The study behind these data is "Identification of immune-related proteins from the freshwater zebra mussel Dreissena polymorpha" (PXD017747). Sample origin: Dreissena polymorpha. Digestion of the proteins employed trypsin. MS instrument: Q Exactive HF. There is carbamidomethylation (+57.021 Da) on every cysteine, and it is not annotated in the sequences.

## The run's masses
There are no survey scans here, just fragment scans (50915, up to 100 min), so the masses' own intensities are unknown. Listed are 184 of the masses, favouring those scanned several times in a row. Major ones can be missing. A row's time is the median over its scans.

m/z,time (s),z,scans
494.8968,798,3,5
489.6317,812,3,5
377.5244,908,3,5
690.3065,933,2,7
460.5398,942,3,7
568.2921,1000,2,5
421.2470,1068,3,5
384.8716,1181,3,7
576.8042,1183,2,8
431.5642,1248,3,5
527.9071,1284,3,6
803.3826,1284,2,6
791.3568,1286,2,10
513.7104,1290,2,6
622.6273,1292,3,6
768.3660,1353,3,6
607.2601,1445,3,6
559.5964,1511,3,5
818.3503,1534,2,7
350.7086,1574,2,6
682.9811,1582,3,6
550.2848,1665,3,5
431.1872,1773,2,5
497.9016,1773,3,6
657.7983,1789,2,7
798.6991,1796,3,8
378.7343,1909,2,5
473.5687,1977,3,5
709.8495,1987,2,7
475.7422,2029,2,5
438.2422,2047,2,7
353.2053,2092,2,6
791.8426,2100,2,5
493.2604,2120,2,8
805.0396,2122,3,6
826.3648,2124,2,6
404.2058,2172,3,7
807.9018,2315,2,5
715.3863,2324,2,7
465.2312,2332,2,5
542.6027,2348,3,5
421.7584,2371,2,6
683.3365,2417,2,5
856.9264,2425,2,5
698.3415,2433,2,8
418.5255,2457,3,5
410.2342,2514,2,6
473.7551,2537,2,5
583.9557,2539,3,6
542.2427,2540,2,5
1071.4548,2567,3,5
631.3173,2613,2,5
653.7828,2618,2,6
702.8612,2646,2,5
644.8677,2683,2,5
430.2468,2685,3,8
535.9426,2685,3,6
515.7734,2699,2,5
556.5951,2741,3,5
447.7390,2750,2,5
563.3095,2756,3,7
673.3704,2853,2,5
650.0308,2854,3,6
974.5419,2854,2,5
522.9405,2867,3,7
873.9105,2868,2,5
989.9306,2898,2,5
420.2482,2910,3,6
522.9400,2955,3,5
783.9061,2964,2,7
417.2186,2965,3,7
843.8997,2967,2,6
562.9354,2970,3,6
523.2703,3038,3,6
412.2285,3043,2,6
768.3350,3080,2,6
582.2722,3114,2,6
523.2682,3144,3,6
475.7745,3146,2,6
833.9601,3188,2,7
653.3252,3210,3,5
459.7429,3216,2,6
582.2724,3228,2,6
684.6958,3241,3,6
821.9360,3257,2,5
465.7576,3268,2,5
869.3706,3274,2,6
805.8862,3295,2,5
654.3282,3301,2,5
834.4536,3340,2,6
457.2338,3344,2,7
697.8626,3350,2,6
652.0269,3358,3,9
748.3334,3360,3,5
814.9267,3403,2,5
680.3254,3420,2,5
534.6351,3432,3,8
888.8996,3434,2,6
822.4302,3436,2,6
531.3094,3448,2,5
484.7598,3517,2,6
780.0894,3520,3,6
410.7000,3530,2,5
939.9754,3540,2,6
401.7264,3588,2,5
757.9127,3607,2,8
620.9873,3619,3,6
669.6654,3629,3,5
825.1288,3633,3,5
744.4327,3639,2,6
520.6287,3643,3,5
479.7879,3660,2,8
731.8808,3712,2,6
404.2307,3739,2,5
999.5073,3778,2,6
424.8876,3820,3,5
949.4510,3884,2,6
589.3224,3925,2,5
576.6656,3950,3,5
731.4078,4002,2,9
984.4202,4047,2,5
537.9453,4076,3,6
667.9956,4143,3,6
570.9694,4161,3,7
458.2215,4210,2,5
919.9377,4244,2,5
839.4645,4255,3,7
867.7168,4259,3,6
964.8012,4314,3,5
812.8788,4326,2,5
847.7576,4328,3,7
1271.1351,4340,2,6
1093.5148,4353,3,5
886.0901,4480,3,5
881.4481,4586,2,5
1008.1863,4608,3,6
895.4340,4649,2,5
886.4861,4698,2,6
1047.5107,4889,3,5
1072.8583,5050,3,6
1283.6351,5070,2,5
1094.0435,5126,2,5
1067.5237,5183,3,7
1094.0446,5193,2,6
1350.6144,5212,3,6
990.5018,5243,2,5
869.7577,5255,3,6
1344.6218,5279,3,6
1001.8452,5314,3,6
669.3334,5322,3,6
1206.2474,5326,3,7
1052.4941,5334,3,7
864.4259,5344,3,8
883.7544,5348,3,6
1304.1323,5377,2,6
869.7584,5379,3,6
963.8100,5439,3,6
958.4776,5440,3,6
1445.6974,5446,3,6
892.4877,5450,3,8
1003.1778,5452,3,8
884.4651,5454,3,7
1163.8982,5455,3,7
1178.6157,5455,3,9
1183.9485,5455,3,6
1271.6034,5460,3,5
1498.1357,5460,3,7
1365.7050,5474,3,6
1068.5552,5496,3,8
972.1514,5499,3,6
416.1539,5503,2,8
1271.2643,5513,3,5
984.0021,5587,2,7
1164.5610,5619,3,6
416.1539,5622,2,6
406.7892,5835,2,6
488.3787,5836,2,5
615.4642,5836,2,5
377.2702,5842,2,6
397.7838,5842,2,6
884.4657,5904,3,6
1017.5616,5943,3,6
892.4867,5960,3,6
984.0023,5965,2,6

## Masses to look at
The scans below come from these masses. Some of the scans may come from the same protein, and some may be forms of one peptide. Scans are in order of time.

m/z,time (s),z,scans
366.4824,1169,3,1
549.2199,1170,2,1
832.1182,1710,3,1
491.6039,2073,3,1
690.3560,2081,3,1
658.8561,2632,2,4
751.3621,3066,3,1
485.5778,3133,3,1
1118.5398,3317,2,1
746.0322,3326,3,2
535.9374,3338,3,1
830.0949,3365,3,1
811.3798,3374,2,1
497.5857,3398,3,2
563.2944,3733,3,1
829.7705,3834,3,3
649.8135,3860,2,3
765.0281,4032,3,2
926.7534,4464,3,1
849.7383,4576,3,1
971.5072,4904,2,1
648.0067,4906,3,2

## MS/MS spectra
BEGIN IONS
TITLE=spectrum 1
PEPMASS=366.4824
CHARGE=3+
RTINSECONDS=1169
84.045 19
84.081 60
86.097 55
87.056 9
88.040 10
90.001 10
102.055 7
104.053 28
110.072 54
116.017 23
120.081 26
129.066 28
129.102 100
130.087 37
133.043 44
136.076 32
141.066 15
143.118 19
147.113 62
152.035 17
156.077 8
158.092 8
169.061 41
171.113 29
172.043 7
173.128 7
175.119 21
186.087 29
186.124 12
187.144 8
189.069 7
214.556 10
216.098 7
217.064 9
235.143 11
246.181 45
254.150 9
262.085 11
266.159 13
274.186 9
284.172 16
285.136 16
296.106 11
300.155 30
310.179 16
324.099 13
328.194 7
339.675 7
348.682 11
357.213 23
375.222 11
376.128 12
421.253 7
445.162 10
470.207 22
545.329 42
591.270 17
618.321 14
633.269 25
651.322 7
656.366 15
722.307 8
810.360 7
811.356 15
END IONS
Fragment matches:
147.113: y1 +K
284.172: y2 +H
591.270: y4 +CF
722.307: y5 +M
262.085: b2 +CT
376.128: b3 +N
129.102: y1-H2O
130.087: y1-NH3
266.159: y2-H2O
133.043: a1
445.162: internal-CFH
84.081: imm(K-NH3)
87.056: imm(N)
104.053: imm(M)
110.072: imm(H)
120.081: imm(F)
Likeliest peptide: CTNMCFHK
Match confidence: almost certain, 98%
From: Peroxidasin (DPMN_039541, A0A9D4CW58)

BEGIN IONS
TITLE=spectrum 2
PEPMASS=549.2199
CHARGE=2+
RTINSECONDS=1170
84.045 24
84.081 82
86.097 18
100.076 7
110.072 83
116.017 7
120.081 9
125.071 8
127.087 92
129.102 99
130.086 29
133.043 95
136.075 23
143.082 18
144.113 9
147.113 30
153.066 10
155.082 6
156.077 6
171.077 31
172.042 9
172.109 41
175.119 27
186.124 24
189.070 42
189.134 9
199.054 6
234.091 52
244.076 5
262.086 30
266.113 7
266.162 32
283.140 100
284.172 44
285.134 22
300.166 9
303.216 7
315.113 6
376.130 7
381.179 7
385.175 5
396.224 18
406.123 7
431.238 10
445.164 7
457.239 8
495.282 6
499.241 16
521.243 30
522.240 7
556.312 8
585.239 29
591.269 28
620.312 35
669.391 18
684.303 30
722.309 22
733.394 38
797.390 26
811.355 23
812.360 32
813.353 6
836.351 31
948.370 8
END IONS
Same neutral mass as scan 1, at another charge and at about the same time. Recurring here: that scan's b2, b3, y1, y2, y4 and y5.
Fragment matches:
147.113: y1 +K
284.172: y2 +H
431.238: y3 +F
591.269: y4 +C
722.309: y5 +M
836.351: y6 +N
262.086: b2 +CT
376.130: b3 +N
129.102: y1-H2O
130.086: y1-NH3
266.162: y2-H2O
244.076: b2-H2O
133.043: a1
234.091: a2
406.123: internal-NMC
445.164: internal-CFH
84.081: imm(K-NH3)
110.072: imm(H)
120.081: imm(F)
Likeliest peptide: CTNMCFHK
Match confidence: almost certain, 99%
From: Peroxidasin (DPMN_039541, A0A9D4CW58)

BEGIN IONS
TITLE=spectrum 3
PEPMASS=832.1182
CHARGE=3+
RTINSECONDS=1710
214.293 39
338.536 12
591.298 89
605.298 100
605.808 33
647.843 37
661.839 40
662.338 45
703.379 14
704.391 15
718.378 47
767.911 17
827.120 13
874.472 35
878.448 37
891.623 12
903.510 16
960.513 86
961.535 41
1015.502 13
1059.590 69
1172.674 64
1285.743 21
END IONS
Fragment matches:
703.379: y6
903.510: y8 +SL
960.513: y9 +G
1059.590: y10 +V
1172.674: y11 +L
1285.743: y12 +L
878.448: b7
1015.502: b8 +H
605.298: b10(2+) +GH
661.839: b11(2+) +L
718.378: b12(2+) +L
767.911: b13(2+) +V
662.338: b11(2+) M+1
Likeliest peptide: LRDLNHEHGHLLVGSLSQQGKR
Match confidence: highly likely, 90%
From: Peroxidasin (DPMN_039541, A0A9D4CW58)

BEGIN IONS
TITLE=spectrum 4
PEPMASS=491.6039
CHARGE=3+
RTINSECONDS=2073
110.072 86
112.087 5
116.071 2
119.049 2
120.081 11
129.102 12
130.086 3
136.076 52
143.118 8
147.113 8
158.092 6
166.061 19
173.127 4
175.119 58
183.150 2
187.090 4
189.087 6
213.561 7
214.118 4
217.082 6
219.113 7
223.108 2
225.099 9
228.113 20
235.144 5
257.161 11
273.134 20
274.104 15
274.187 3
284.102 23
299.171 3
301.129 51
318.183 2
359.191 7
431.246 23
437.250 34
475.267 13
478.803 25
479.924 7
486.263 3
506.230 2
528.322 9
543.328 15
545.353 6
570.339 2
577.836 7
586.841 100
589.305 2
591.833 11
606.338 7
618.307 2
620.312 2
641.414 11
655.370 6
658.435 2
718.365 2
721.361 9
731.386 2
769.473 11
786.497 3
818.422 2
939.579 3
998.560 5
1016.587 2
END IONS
Fragment matches:
175.119: y1 +R
545.353: y4 +TIR
658.435: y5 +L
786.497: y6 +Q
478.803: y8(2+) +GI
543.328: y9(2+) +E
586.841: y10(2+) +S
655.370: y11(2+) +H
437.250: y11(3+)
301.129: b2 +YH
158.092: y1-NH3
528.322: y4-NH3
641.414: y5-NH3
769.473: y6-NH3
939.579: y8-NH3
577.836: y10-H2O(2+)
273.134: a2
189.087: internal-SE-CO
217.082: internal-SE
225.099: internal-HS
274.104: internal-SEG
299.171: internal-GIQ
110.072: imm(H)
112.087: imm(R-NH3)
136.076: imm(Y)
Likeliest peptide: YHSEGIQLTIRR
Match confidence: almost certain, 99%
From: Peroxidasin (DPMN_039541, A0A9D4CW58)

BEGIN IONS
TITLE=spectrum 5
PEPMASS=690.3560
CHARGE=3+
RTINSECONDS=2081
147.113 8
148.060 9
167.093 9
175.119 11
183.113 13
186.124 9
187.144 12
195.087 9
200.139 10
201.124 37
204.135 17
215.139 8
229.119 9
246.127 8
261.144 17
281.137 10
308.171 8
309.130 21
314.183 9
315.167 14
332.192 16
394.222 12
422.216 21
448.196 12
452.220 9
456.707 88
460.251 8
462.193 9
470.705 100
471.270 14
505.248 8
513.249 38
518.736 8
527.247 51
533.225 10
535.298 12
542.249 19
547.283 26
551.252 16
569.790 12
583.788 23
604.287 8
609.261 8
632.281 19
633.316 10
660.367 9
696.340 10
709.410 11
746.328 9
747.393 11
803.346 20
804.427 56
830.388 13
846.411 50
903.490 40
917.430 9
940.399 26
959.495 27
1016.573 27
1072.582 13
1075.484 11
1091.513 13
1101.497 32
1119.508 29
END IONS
Fragment matches:
147.113: y1 +K
204.135: y2 +G
332.192: y3 +Q
460.251: y4 +Q
547.283: y5 +S
660.367: y6 +L
747.393: y7 +S
804.427: y8 +G
903.490: y9 +V
1016.573: y10 +L
229.119: b2 +DL
609.261: b5 +NHE
746.328: b6 +H
803.346: b7 +G
940.399: b8 +H
470.705: b8(2+)
527.247: b9(2+) +L
583.788: b10(2+) +L
633.316: b11(2+) +V
186.124: y2-H2O
314.183: y3-H2O
462.193: b8-NH3(2+)
518.736: b9-NH3(2+)
696.340: b13-H2O(2+)
201.124: a2
315.167: a3
167.093: internal-HG-CO
195.087: internal-HG
308.171: internal-GHL
Likeliest peptide: DLNHEHGHLLVGSLSQQGK
Match confidence: almost certain, 99%
From: Peroxidasin (DPMN_039541, A0A9D4CW58)

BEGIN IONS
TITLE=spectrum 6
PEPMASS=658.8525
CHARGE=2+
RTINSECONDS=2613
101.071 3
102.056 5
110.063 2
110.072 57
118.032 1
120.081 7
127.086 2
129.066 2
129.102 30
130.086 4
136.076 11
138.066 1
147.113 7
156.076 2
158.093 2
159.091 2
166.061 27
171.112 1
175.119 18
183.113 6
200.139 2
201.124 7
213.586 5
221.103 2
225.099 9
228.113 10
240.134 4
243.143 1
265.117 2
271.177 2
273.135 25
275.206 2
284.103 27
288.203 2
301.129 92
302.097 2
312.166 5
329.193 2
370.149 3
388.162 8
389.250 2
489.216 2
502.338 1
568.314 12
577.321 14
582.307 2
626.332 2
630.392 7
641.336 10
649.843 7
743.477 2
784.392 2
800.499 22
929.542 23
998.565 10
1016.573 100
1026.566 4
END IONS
Compared with scan 4, this peptide measures about 156.10 Da lighter. The peaks in common include scan 4's b2 and y1. Moved by the same mass, divided by the ion's charge: that scan's y4 to 389.250 (y3 here), y5 to 502.338 (y4 here), y6 to 630.392 (y5 here), y11(2+) to 577.321 (y10(2+) here).
Fragment matches:
175.119: y1 +R
288.203: y2 +I
389.250: y3 +T
502.338: y4 +L
630.392: y5 +Q
743.477: y6 +I
800.499: y7 +G
929.542: y8 +E
1016.573: y9 +S
577.321: y10(2+) +H
301.129: b2 +YH
388.162: b3 +S
158.093: y1-NH3
271.177: y2-NH3
998.565: y9-H2O
568.314: y10-H2O(2+)
370.149: b3-H2O
273.135: a2
649.843: precursor-H2O(2+)
171.112: internal-GI
225.099: internal-HS
101.071: imm(Q)
102.056: imm(E)
110.072: imm(H)
136.076: imm(Y)
Likeliest peptide: YHSEGIQLTIR
Match confidence: almost certain, 99%
From: Peroxidasin (DPMN_039541, A0A9D4CW58)

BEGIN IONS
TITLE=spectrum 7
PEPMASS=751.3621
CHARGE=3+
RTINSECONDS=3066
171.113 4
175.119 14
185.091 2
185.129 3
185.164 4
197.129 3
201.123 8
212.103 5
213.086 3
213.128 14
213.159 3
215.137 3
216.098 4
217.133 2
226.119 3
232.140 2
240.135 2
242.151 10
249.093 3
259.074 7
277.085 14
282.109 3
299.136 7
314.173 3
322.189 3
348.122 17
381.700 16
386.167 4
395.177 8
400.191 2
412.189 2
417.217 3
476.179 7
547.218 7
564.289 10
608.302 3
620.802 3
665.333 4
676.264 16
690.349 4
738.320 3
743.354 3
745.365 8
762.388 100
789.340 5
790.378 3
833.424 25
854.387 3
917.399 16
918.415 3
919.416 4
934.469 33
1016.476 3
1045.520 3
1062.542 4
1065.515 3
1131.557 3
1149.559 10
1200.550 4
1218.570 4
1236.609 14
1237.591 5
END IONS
Fragment matches:
175.119: y1 +R
417.217: y3 +NQ
564.289: y4 +F
665.333: y5 +T
762.388: y6 +P
381.700: y6(2+)
833.424: y7 +A
934.469: y8 +T
1062.542: y9 +Q
1149.559: y10 +S
1236.609: y11 +S
277.085: b2 +M[Oxidation]E
348.122: b3 +A
476.179: b4 +Q
547.218: b5 +A
676.264: b6 +E
789.340: b7 +L
917.399: b8 +Q
1016.476: b9 +V
400.191: y3-NH3
1045.520: y9-NH3
1131.557: y10-H2O
1218.570: y11-H2O
213.086: b2-CH4SO
259.074: b2-H2O
249.093: a2
745.365: precursor-H2O(3+)
216.098: internal-SQ
242.151: internal-LQ
314.173: internal-AEL
Likeliest peptide: M[Oxidation]EAQAELQVSSQTAPTFNQR
Match confidence: almost certain, 99%
From: Peroxidasin (DPMN_039541, A0A9D4CW58)

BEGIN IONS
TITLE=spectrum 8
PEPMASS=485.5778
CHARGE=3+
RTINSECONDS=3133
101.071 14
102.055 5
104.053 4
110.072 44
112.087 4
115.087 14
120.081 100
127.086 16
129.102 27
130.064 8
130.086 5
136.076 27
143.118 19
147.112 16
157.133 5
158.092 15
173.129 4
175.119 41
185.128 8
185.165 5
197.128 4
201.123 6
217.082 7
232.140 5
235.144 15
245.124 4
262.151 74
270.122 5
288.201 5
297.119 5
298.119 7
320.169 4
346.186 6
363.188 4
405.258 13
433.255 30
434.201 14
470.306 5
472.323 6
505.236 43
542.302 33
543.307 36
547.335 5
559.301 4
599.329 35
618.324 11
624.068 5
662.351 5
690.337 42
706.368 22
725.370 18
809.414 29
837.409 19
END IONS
Fragment matches:
175.119: y1 +R
262.151: y2 +S
434.201: y4 +GD
505.236: y5 +A
618.324: y6 +L
320.169: b2 +RY
433.255: b3 +I
690.337: b5 +PC
837.409: b6 +F
158.092: y1-NH3
245.124: y2-NH3
405.258: a3
809.414: a6
157.133: internal-LA-CO
185.128: internal-LA
112.087: imm(R-NH3)
120.081: imm(F)
136.076: imm(Y)
Likeliest peptide: RYIPCFLAGDSR
Match confidence: almost certain, 99%
From: Peroxidasin (DPMN_039541, A0A9D4CW58)

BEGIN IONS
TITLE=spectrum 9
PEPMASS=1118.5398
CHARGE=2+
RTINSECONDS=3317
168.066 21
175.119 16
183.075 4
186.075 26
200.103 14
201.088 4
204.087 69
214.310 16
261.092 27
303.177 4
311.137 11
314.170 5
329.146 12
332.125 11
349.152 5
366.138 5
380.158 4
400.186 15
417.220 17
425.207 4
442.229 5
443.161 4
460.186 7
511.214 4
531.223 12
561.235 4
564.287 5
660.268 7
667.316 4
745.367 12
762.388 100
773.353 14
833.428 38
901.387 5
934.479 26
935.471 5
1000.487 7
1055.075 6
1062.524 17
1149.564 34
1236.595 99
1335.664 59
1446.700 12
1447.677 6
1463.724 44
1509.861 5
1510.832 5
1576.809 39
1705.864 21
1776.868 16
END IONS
Compared with scan 7, this peptide measures about 16.00 Da lighter. Recurring here: scan 7's y3, y4, y6, y7, y8, y9, y10 and y11. Moved by the same mass: that scan's b2 to 261.092, b3 to 332.125, b4 to 460.186, b5 to 531.223, b6 to 660.268.
Fragment matches:
175.119: y1 +R
303.177: y2 +Q
417.220: y3 +N
564.287: y4 +F
762.388: y6 +PT
833.428: y7 +A
934.479: y8 +T
1062.524: y9 +Q
1149.564: y10 +S
1236.595: y11 +S
1335.664: y12 +V
1463.724: y13 +Q
1576.809: y14 +L
1705.864: y15 +E
1776.868: y16 +A
261.092: b2 +ME
332.125: b3 +A
460.186: b4 +Q
531.223: b5 +A
660.268: b6 +E
773.353: b7 +L
1000.487: b9 +QV
745.367: y6-NH3
1446.700: y13-NH3
443.161: b4-NH3
183.075: internal-EA-H2O
200.103: internal-AQ
201.088: internal-EA
311.137: internal-EAQ-H2O
314.170: internal-AEL
329.146: internal-EAQ
442.229: internal-QAEL
Likeliest peptide: MEAQAELQVSSQTAPTFNQR
Match confidence: almost certain, 99%
From: Peroxidasin (DPMN_039541, A0A9D4CW58)

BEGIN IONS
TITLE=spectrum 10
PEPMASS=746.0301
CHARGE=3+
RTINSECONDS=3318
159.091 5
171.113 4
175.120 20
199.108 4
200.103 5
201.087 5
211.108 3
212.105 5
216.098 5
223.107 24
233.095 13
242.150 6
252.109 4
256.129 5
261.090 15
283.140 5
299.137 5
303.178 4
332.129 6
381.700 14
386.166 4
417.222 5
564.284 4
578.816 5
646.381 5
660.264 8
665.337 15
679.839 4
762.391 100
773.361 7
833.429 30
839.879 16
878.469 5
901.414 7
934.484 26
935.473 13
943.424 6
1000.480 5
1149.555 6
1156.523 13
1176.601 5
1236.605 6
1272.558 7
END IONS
The same neutral mass as scan 9, at another charge and at about the same time. Shared peaks include scan 9's y2, y3, y4, y6, y7, y8, y10 and y11.
Fragment matches:
175.120: y1 +R
303.178: y2 +Q
417.222: y3 +N
564.284: y4 +F
665.337: y5 +T
762.391: y6 +P
381.700: y6(2+)
833.429: y7 +A
934.484: y8 +T
1149.555: y10 +SQ
1236.605: y11 +S
261.090: b2 +ME
332.129: b3 +A
660.264: b6 +QAE
773.361: b7 +L
901.414: b8 +Q
1000.480: b9 +V
1156.523: b11-H2O
233.095: a2
171.113: internal-PT-CO
199.108: internal-PT
200.103: internal-AQ
201.087: internal-EA
216.098: internal-SQ
242.150: internal-LQ
Likeliest peptide: MEAQAELQVSSQTAPTFNQR
Match confidence: almost certain, 99%
From: Peroxidasin (DPMN_039541, A0A9D4CW58)

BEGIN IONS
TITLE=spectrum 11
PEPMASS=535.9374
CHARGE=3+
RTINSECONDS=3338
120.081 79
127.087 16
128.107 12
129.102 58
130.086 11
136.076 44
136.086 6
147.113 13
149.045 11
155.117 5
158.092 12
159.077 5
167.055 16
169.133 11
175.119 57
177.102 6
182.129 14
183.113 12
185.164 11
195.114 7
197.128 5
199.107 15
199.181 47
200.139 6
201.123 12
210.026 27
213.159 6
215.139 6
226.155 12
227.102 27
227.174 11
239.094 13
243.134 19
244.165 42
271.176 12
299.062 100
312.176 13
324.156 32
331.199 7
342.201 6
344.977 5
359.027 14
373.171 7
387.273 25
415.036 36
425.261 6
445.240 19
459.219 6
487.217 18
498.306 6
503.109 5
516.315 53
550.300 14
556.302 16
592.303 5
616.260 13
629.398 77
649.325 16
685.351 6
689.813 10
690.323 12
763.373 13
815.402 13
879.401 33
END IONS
Fragment matches:
147.113: y1 +K
244.165: y2 +P
331.199: y3 +S
445.240: y4 +N
592.303: y5 +F
649.325: y6 +G
763.373: y7 +N
689.813: y12(2+)
227.174: b2 +LL
129.102: y1-H2O
130.086: y1-NH3
226.155: y2-H2O
199.181: a2
324.156: internal-PPE
487.217: internal-PPEY
616.260: internal-PPEYE
120.081: imm(F)
136.076: imm(Y)
Likeliest peptide: LLPPEYENGFNSPK via the M+1 peak
Match confidence: almost certain, 99%
From: Peroxidasin (DPMN_039541, A0A9D4CW58)

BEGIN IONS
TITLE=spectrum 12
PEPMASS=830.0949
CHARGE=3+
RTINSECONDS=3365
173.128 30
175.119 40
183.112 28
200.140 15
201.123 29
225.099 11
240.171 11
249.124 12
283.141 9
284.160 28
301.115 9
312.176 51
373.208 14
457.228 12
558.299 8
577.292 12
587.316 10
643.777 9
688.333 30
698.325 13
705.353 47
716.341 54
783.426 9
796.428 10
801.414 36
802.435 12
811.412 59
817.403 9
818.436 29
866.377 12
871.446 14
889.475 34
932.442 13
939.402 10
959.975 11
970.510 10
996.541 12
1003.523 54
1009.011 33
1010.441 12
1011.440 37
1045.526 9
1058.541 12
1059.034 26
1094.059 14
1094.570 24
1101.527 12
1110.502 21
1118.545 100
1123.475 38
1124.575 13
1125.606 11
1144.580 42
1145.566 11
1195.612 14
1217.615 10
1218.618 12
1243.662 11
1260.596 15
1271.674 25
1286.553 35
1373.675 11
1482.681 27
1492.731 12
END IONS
Fragment matches:
175.119: y1 +R
577.292: y5
705.353: y6 +Q
818.436: y7 +I
889.475: y8 +A
1003.523: y9 +N
1118.545: y10 +N[Deamidated]
1217.615: y11 +V
1492.731: y13 +QF
1009.011: y18(2+)
1058.541: y19(2+) +V
1094.059: y20(2+) +A
1144.580: y21(2+) +T
201.123: b2 +VT
373.208: b4 +TA
996.541: b10
1271.674: b12 +QF
688.333: y6-NH3
801.414: y7-NH3
1101.527: y10-NH3
183.112: b2-H2O
284.160: b3-H2O
173.128: a2
301.115: internal-GDQ
1059.034: y19(2+) M+1
1094.570: y20(2+) M+1
1218.618: y11 M+1
Likeliest peptide: VTTAVVRPGDQFVN[Deamidated]NAIQTATER
Match confidence: highly likely, 95%
From: Peroxidasin (DPMN_039541, A0A9D4CW58)

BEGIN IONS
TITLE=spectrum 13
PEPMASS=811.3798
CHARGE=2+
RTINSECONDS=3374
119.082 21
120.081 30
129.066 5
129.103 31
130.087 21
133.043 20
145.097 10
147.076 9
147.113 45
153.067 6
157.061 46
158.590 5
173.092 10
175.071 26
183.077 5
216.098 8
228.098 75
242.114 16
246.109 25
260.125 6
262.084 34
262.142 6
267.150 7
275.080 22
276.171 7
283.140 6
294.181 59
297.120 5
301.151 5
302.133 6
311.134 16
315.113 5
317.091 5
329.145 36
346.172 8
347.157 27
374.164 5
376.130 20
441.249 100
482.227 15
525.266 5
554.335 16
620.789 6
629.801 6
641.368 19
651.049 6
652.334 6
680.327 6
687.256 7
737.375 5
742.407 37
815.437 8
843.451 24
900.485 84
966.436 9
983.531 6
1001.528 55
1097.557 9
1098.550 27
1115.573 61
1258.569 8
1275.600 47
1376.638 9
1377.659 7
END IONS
Fragment matches:
147.113: y1 +K
294.181: y2 +F
441.249: y3 +F
554.335: y4 +I
641.368: y5 +S
742.407: y6 +T
843.451: y7 +T
900.485: y8 +G
1001.528: y9 +T
1115.573: y10 +N
1275.600: y11 +C
1376.638: y12 +T
175.071: b2 +SS
246.109: b3 +A
347.157: b4 +T
129.103: y1-H2O
130.087: y1-NH3
276.171: y2-H2O
983.531: y9-H2O
1097.557: y10-H2O
1098.550: y10-NH3
1258.569: y11-NH3
629.801: y11-NH3(2+)
157.061: b2-H2O
228.098: b3-H2O
329.145: b4-H2O
147.076: a2
145.097: internal-AT-CO
173.092: internal-AT
216.098: internal-NT
242.114: internal-SAT-H2O
260.125: internal-SAT
262.084: internal-TC
275.080: internal-CN
374.164: internal-NTGT
376.130: internal-TCN
120.081: imm(F)
133.043: imm(C(cam))
Likeliest peptide: SSATCNTGTTSIFFK
Match confidence: almost certain, 99%
From: Peroxidasin (DPMN_039541, A0A9D4CW58)

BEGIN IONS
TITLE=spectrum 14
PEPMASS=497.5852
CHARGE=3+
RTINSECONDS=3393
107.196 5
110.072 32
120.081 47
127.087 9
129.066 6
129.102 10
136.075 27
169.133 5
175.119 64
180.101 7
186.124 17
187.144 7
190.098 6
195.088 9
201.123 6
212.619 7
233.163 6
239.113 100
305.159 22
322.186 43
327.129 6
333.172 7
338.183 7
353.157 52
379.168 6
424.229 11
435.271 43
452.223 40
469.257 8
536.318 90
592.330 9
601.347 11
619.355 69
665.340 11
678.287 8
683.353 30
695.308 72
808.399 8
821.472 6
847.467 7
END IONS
Fragment matches:
175.119: y1 +R
322.186: y2 +F
435.271: y3 +L
536.318: y4 +T
683.353: y5 +M[Oxidation]
239.113: b2 +TH
353.157: b3 +N
452.223: b4 +V
695.308: b6 +QD
808.399: b7 +L
305.159: y2-NH3
619.355: y5-CH4SO
665.340: y5-H2O
333.172: y5-H2O(2+)
847.467: y7-CH4SO
678.287: b6-NH3
424.229: a4
110.072: imm(H)
120.081: imm(F)
Likeliest peptide: THNVQDLM[Oxidation]TLFR
Match confidence: almost certain, 99%
From: Peroxidasin (DPMN_039541, A0A9D4CW58)

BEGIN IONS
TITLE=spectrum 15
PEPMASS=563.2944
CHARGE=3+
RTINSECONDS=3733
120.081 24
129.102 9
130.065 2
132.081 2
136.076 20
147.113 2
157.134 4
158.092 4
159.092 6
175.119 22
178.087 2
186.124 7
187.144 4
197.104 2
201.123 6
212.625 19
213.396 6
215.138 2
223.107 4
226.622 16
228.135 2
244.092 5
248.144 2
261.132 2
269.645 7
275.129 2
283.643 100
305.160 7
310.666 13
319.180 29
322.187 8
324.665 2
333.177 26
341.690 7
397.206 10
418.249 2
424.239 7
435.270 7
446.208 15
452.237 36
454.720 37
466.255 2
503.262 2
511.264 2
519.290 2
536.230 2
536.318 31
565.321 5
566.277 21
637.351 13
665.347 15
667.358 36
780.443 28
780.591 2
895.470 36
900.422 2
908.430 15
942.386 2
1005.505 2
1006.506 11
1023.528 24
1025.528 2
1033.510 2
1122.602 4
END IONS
Against scan 14, the neutral mass is about 197.13 Da heavier. Shared peaks include scan 14's y1, y2, y3 and y4.
Fragment matches:
175.119: y1 +R
322.187: y2 +F
435.270: y3 +L
536.318: y4 +T
667.358: y5 +M
780.443: y6 +L
895.470: y7 +D
1023.528: y8 +Q
1122.602: y9 +V
158.092: b3(2+) +GRT
452.237: b4 +H
226.622: b4(2+)
566.277: b5 +N
283.643: b5(2+)
665.347: b6 +V
333.177: b6(2+)
397.206: b7(2+) +Q
908.430: b8 +D
454.720: b8(2+)
511.264: b9(2+) +L
305.160: y2-NH3
418.249: y3-NH3
519.290: y4-NH3
1006.506: y8-NH3
503.262: y8-H2O(2+)
197.104: b2-NH3
275.129: b5-NH3(2+)
324.665: b6-NH3(2+)
446.208: b8-NH3(2+)
424.239: a4
637.351: a6
187.144: internal-TL-CO
215.138: internal-TL
228.135: internal-VQ
244.092: internal-QD
120.081: imm(F)
Likeliest peptide: GRTHNVQDLMTLFR
Match confidence: almost certain, 99%
From: Peroxidasin (DPMN_039541, A0A9D4CW58)

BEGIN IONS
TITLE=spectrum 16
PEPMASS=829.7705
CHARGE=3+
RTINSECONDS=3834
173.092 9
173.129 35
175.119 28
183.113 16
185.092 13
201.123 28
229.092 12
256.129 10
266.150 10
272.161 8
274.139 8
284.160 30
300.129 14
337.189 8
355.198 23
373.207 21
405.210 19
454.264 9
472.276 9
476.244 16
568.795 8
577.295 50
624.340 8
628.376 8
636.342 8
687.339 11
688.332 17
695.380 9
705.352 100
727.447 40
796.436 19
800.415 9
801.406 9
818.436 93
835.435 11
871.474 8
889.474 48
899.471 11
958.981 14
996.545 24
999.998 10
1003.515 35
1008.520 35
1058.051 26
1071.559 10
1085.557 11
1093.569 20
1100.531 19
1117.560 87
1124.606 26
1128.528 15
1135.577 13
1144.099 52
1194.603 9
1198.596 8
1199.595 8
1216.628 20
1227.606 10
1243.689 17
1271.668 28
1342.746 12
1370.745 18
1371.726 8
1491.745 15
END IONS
Compared with scan 12, this peptide measures about 0.97 Da lighter. The peaks in common include that scan's b10, b12, y1, y5, y6, y7, y8 and y9. Moved by the same mass, divided by the ion's charge: that scan's y10 to 1117.560, y11 to 1216.628, y13 to 1491.745, y18(2+) to 1008.520, y19(2+) to 1058.051.
Fragment matches:
175.119: y1 +R
405.210: y3 +TE
476.244: y4 +A
577.295: y5 +T
705.352: y6 +Q
818.436: y7 +I
889.474: y8 +A
1003.515: y9 +N
1117.560: y10 +N
1216.628: y11 +V
1491.745: y13 +QF
958.981: y17(2+)
1008.520: y18(2+) +V
1058.051: y19(2+) +V
1093.569: y20(2+) +A
1144.099: y21(2+) +T
1194.603: y22(2+) +T
201.123: b2 +VT
373.207: b4 +TA
472.276: b5 +V
727.447: b7 +VR
996.545: b10 +PGD
1124.606: b11 +Q
1271.668: b12 +F
636.342: b12(2+)
1370.745: b13 +V
835.435: b16(2+) +NNA
687.339: y6-H2O
688.332: y6-NH3
801.406: y7-NH3
1100.531: y10-NH3
1199.595: y11-NH3
999.998: y18-NH3(2+)
1135.577: y21-NH3(2+)
183.113: b2-H2O
284.160: b3-H2O
355.198: b4-H2O
454.264: b5-H2O
173.129: a2
1342.746: a13
173.092: internal-TA
229.092: internal-NN
256.129: internal-TTA-H2O
272.161: internal-TAV
274.139: internal-TTA
300.129: internal-NNA
Likeliest peptide: VTTAVVRPGDQFVNNAIQTATER
Match confidence: almost certain, 99%
From: Peroxidasin (DPMN_039541, A0A9D4CW58)

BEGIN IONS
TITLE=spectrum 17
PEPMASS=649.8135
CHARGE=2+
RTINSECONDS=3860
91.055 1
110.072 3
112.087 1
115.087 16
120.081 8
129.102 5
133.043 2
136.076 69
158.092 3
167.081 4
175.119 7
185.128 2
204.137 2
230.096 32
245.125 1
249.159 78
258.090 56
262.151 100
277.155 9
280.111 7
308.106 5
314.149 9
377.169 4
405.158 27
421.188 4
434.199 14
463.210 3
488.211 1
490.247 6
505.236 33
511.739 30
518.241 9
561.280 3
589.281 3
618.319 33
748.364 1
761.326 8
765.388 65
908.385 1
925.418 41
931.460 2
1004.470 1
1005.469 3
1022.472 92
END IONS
Compared with scan 8, the neutral mass is about 156.10 Da lighter. The peaks in common include scan 8's y1, y2, y4, y5 and y6. Shifted by that mass: scan 8's b3 to 277.155 (b2 here).
Fragment matches:
175.119: y1 +R
262.151: y2 +S
434.199: y4 +GD
505.236: y5 +A
618.319: y6 +L
765.388: y7 +F
925.418: y8 +C
463.210: y8(2+)
1022.472: y9 +P
511.739: y9(2+)
277.155: b2 +YI
158.092: y1-NH3
245.125: y2-NH3
488.211: y5-NH3
748.364: y7-NH3
908.385: y8-NH3
1004.470: y9-H2O
249.159: a2
185.128: internal-LA
230.096: internal-PC-CO
258.090: internal-PC
280.111: internal-CF-CO
308.106: internal-CF
405.158: internal-PCF
421.188: internal-CFL
518.241: internal-IPCF
589.281: internal-PCFLA
112.087: imm(R-NH3)
120.081: imm(F)
133.043: imm(C(cam))
136.076: imm(Y)
Likeliest peptide: YIPCFLAGDSR
Match confidence: almost certain, 99%
From: Peroxidasin (DPMN_039541, A0A9D4CW58)

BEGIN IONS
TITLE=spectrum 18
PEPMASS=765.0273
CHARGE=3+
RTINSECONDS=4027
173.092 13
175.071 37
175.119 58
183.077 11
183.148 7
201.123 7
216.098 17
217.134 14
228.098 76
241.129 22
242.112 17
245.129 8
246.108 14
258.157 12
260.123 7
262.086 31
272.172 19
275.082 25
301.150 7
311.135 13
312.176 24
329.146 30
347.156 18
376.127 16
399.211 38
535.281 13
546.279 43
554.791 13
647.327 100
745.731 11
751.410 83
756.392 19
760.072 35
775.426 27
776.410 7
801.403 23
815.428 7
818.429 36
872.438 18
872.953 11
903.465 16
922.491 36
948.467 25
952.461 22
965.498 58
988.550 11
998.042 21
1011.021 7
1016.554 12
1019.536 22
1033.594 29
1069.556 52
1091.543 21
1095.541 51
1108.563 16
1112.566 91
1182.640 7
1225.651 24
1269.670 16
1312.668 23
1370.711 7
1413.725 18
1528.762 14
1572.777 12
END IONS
Fragment matches: -
Likeliest peptide: none found

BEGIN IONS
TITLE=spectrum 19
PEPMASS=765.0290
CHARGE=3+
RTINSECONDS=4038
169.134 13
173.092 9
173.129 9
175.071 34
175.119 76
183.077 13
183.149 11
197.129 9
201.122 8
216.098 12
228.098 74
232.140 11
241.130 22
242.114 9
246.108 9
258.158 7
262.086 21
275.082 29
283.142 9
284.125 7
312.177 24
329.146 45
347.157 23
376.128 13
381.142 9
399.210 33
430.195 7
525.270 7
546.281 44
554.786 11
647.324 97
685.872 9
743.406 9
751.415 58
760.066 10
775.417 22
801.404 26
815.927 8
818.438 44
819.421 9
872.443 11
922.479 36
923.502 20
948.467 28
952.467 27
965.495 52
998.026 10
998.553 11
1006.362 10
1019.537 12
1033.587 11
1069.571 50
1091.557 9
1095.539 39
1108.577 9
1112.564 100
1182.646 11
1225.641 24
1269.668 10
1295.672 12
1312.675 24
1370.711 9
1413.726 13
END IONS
Fragment matches: -
Likeliest peptide: not identified

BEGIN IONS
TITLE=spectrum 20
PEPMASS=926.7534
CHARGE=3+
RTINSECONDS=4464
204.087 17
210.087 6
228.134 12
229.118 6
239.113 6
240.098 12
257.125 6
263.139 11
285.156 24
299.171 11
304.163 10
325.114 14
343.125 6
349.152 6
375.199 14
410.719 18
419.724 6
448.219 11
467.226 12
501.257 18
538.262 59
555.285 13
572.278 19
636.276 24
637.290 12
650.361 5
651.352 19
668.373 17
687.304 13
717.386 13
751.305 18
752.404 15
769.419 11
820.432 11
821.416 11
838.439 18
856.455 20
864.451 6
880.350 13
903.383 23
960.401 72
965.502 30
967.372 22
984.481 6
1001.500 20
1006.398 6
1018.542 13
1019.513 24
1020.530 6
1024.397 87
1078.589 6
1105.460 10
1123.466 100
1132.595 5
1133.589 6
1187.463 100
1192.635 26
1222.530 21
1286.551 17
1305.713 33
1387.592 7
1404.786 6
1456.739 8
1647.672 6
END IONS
Fragment matches: -
Likeliest peptide: unknown

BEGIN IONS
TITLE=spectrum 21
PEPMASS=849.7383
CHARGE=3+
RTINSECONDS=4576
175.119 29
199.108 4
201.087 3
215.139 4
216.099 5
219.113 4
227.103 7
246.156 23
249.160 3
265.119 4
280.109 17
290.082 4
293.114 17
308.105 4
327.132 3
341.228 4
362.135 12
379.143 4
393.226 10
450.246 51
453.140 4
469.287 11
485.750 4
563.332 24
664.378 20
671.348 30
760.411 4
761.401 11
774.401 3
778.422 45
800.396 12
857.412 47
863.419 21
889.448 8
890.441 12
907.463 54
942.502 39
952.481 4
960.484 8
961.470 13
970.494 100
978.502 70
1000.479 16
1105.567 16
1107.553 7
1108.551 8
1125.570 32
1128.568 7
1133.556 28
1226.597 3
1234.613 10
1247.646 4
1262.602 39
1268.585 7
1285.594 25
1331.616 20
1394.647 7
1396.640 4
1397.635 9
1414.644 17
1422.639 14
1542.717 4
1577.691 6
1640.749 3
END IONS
Fragment matches:
175.119: y1 +R
246.156: y2 +A
393.226: y3 +F
450.246: y4 +G
563.332: y5 +L
664.378: y6 +T
778.422: y7 +N
907.463: y8 +E
978.502: y9 +A
1125.570: y10 +F
1285.594: y11 +C
1414.644: y12 +E
1577.691: y13 +Y
341.228: b3 +RAI
469.287: b4 +Q
671.348: b6 +SD
800.396: b7 +E
857.412: b8 +G
970.494: b9 +L
485.750: b9(2+)
1133.556: b10 +Y
1262.602: b11 +E
1422.639: b12 +C
1640.749: b14 +FA
760.411: y7-H2O
761.401: y7-NH3
889.448: y8-H2O
890.441: y8-NH3
960.484: y9-H2O
961.470: y9-NH3
1107.553: y10-H2O
1108.551: y10-NH3
1268.585: y11-NH3
1396.640: y12-H2O
952.481: b9-H2O
942.502: a9
1105.567: a10
1234.613: a11
201.087: internal-AE
215.139: internal-TL
216.099: internal-QS
219.113: internal-FA
265.119: internal-YE-CO
290.082: internal-EC
293.114: internal-YE
308.105: internal-CF
379.143: internal-CFA
Likeliest peptide: RAIQSDEGLYECFAENTLGFAR
Match confidence: almost certain, 99%
From: Peroxidasin (DPMN_039541, A0A9D4CW58)

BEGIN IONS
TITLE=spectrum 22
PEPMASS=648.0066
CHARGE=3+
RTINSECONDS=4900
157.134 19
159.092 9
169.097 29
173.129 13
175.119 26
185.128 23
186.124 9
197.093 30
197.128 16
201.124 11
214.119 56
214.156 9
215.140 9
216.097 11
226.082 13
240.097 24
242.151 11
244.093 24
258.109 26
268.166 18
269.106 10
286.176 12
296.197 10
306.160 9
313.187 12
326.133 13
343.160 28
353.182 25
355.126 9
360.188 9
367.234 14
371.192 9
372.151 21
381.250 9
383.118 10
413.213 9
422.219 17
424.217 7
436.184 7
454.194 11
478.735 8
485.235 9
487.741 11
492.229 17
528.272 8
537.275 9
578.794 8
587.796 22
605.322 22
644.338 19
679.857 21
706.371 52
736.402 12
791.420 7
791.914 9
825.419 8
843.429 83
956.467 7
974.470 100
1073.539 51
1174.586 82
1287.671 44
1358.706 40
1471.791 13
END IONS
Fragment matches:
175.119: y1 +R
306.160: y2 +M
605.322: y4 +LW
706.371: y5 +T
843.429: y6 +H
422.219: y6(2+)
974.470: y7 +M
487.741: y7(2+)
1073.539: y8 +V
537.275: y8(2+)
1174.586: y9 +T
587.796: y9(2+)
1287.671: y10 +L
644.338: y10(2+)
1358.706: y11 +A
679.857: y11(2+)
1471.791: y12 +L
736.402: y12(2+)
214.119: b2 +VN
343.160: b3 +E
825.419: y6-H2O
413.213: y6-H2O(2+)
956.467: y7-H2O
478.735: y7-H2O(2+)
528.272: y8-H2O(2+)
578.794: y9-H2O(2+)
791.420: y13-H2O(2+)
791.914: y13-NH3(2+)
197.093: b2-NH3
326.133: b3-NH3
454.194: b4-NH3
186.124: a2
157.134: internal-LA-CO
173.129: internal-TV-CO
185.128: internal-LA
197.128: internal-LT-H2O
201.124: internal-TV
214.156: internal-QL-CO
215.140: internal-LT
216.097: internal-NE-CO
226.082: internal-NE-H2O
240.097: internal-EQ-H2O
242.151: internal-QL
244.093: internal-NE
258.109: internal-EQ
268.166: internal-ALT-H2O
269.106: internal-MH
286.176: internal-ALT
313.187: internal-QLA
353.182: internal-EQL-H2O
371.192: internal-EQL
372.151: internal-NEQ
485.235: internal-NEQL
159.092: imm(W)
Likeliest peptide: VNEQLALTVMHTLWMR
Match confidence: almost certain, 99%
From: Peroxidasin (DPMN_039541, A0A9D4CW58)

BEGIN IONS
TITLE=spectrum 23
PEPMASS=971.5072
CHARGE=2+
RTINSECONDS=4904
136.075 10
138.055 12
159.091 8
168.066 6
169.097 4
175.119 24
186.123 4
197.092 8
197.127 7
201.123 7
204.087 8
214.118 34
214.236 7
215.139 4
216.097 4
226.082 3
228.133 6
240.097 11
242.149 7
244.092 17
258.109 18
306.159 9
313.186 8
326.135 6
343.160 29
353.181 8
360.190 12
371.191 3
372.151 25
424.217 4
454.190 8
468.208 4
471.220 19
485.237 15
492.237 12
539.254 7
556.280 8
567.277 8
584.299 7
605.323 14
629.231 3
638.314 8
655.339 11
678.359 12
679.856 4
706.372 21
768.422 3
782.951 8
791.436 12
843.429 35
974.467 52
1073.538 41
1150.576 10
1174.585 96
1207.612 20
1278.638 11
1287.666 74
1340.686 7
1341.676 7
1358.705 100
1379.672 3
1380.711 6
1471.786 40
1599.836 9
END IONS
The same neutral mass as scan 22, at another charge and at about the same time. Recurring here: that scan's y6, y7, y8, y9, y10, y11, y11(2+) and y12.
Fragment matches:
175.119: y1 +R
306.159: y2 +M
492.237: y3 +W
605.323: y4 +L
706.372: y5 +T
843.429: y6 +H
974.467: y7 +M
1073.538: y8 +V
1174.585: y9 +T
1287.666: y10 +L
1358.705: y11 +A
679.856: y11(2+)
1471.786: y12 +L
1599.836: y13 +Q
214.118: b2 +VN
343.160: b3 +E
471.220: b4 +Q
584.299: b5 +L
655.339: b6 +A
768.422: b7 +L
1340.686: y11-H2O
1341.676: y11-NH3
197.092: b2-NH3
326.135: b3-NH3
454.190: b4-NH3
567.277: b5-NH3
638.314: b6-NH3
186.123: a2
197.127: internal-LT-H2O
201.123: internal-TV
215.139: internal-LT
216.097: internal-NE-CO
226.082: internal-NE-H2O
240.097: internal-EQ-H2O
242.149: internal-QL
244.092: internal-NE
258.109: internal-EQ
313.186: internal-QLA
353.181: internal-EQL-H2O
371.191: internal-EQL
372.151: internal-NEQ
485.237: internal-NEQL
159.091: imm(W)
Likeliest peptide: VNEQLALTVMHTLWMR
Match confidence: almost certain, 99%
From: Peroxidasin (DPMN_039541, A0A9D4CW58)

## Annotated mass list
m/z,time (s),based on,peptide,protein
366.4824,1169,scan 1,CTNMCFHK,Peroxidasin (A0A9D4CW58)
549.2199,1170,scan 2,CTNMCFHK,Peroxidasin (A0A9D4CW58)
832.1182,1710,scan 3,LRDLNHEHGHLLVGSLSQQGKR,Peroxidasin (A0A9D4CW58)
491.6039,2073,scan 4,YHSEGIQLTIRR,Peroxidasin (A0A9D4CW58)
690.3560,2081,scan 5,DLNHEHGHLLVGSLSQQGK,Peroxidasin (A0A9D4CW58)
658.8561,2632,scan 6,YHSEGIQLTIR,Peroxidasin (A0A9D4CW58)
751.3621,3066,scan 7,M[Oxidation]EAQAELQVSSQTAPTFNQR,Peroxidasin (A0A9D4CW58)
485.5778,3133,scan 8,RYIPCFLAGDSR,Peroxidasin (A0A9D4CW58)
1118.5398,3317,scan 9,MEAQAELQVSSQTAPTFNQR,Peroxidasin (A0A9D4CW58)
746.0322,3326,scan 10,MEAQAELQVSSQTAPTFNQR,Peroxidasin (A0A9D4CW58)
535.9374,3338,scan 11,LLPPEYENGFNSPK via the M+1 peak,Peroxidasin (A0A9D4CW58)
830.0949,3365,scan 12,VTTAVVRPGDQFVN[Deamidated]NAIQTATER,Peroxidasin (A0A9D4CW58)
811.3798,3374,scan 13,SSATCNTGTTSIFFK,Peroxidasin (A0A9D4CW58)
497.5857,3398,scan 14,THNVQDLM[Oxidation]TLFR,Peroxidasin (A0A9D4CW58)
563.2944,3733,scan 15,GRTHNVQDLMTLFR,Peroxidasin (A0A9D4CW58)
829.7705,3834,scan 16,VTTAVVRPGDQFVNNAIQTATER,Peroxidasin (A0A9D4CW58)
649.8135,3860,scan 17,YIPCFLAGDSR,Peroxidasin (A0A9D4CW58)
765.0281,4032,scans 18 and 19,unlabelled,-
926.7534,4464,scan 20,unlabelled,-
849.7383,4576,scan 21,RAIQSDEGLYECFAENTLGFAR,Peroxidasin (A0A9D4CW58)
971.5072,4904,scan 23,VNEQLALTVMHTLWMR,Peroxidasin (A0A9D4CW58)
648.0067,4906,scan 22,VNEQLALTVMHTLWMR,Peroxidasin (A0A9D4CW58)

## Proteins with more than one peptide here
- Scans 1, 2, 3, 4, 5, 6, 7, 8, 9, 10, 11, 12, 13, 14, 15, 16, 17, 21, 22 and 23: 15 peptides of Peroxidasin (DPMN_039541, A0A9D4CW58). These scans cover residues 56-75, 117-149, 156-178, 194-207, 276-283, 310-323, 424-438, 469-490 and 512-539 of its 1017 residues.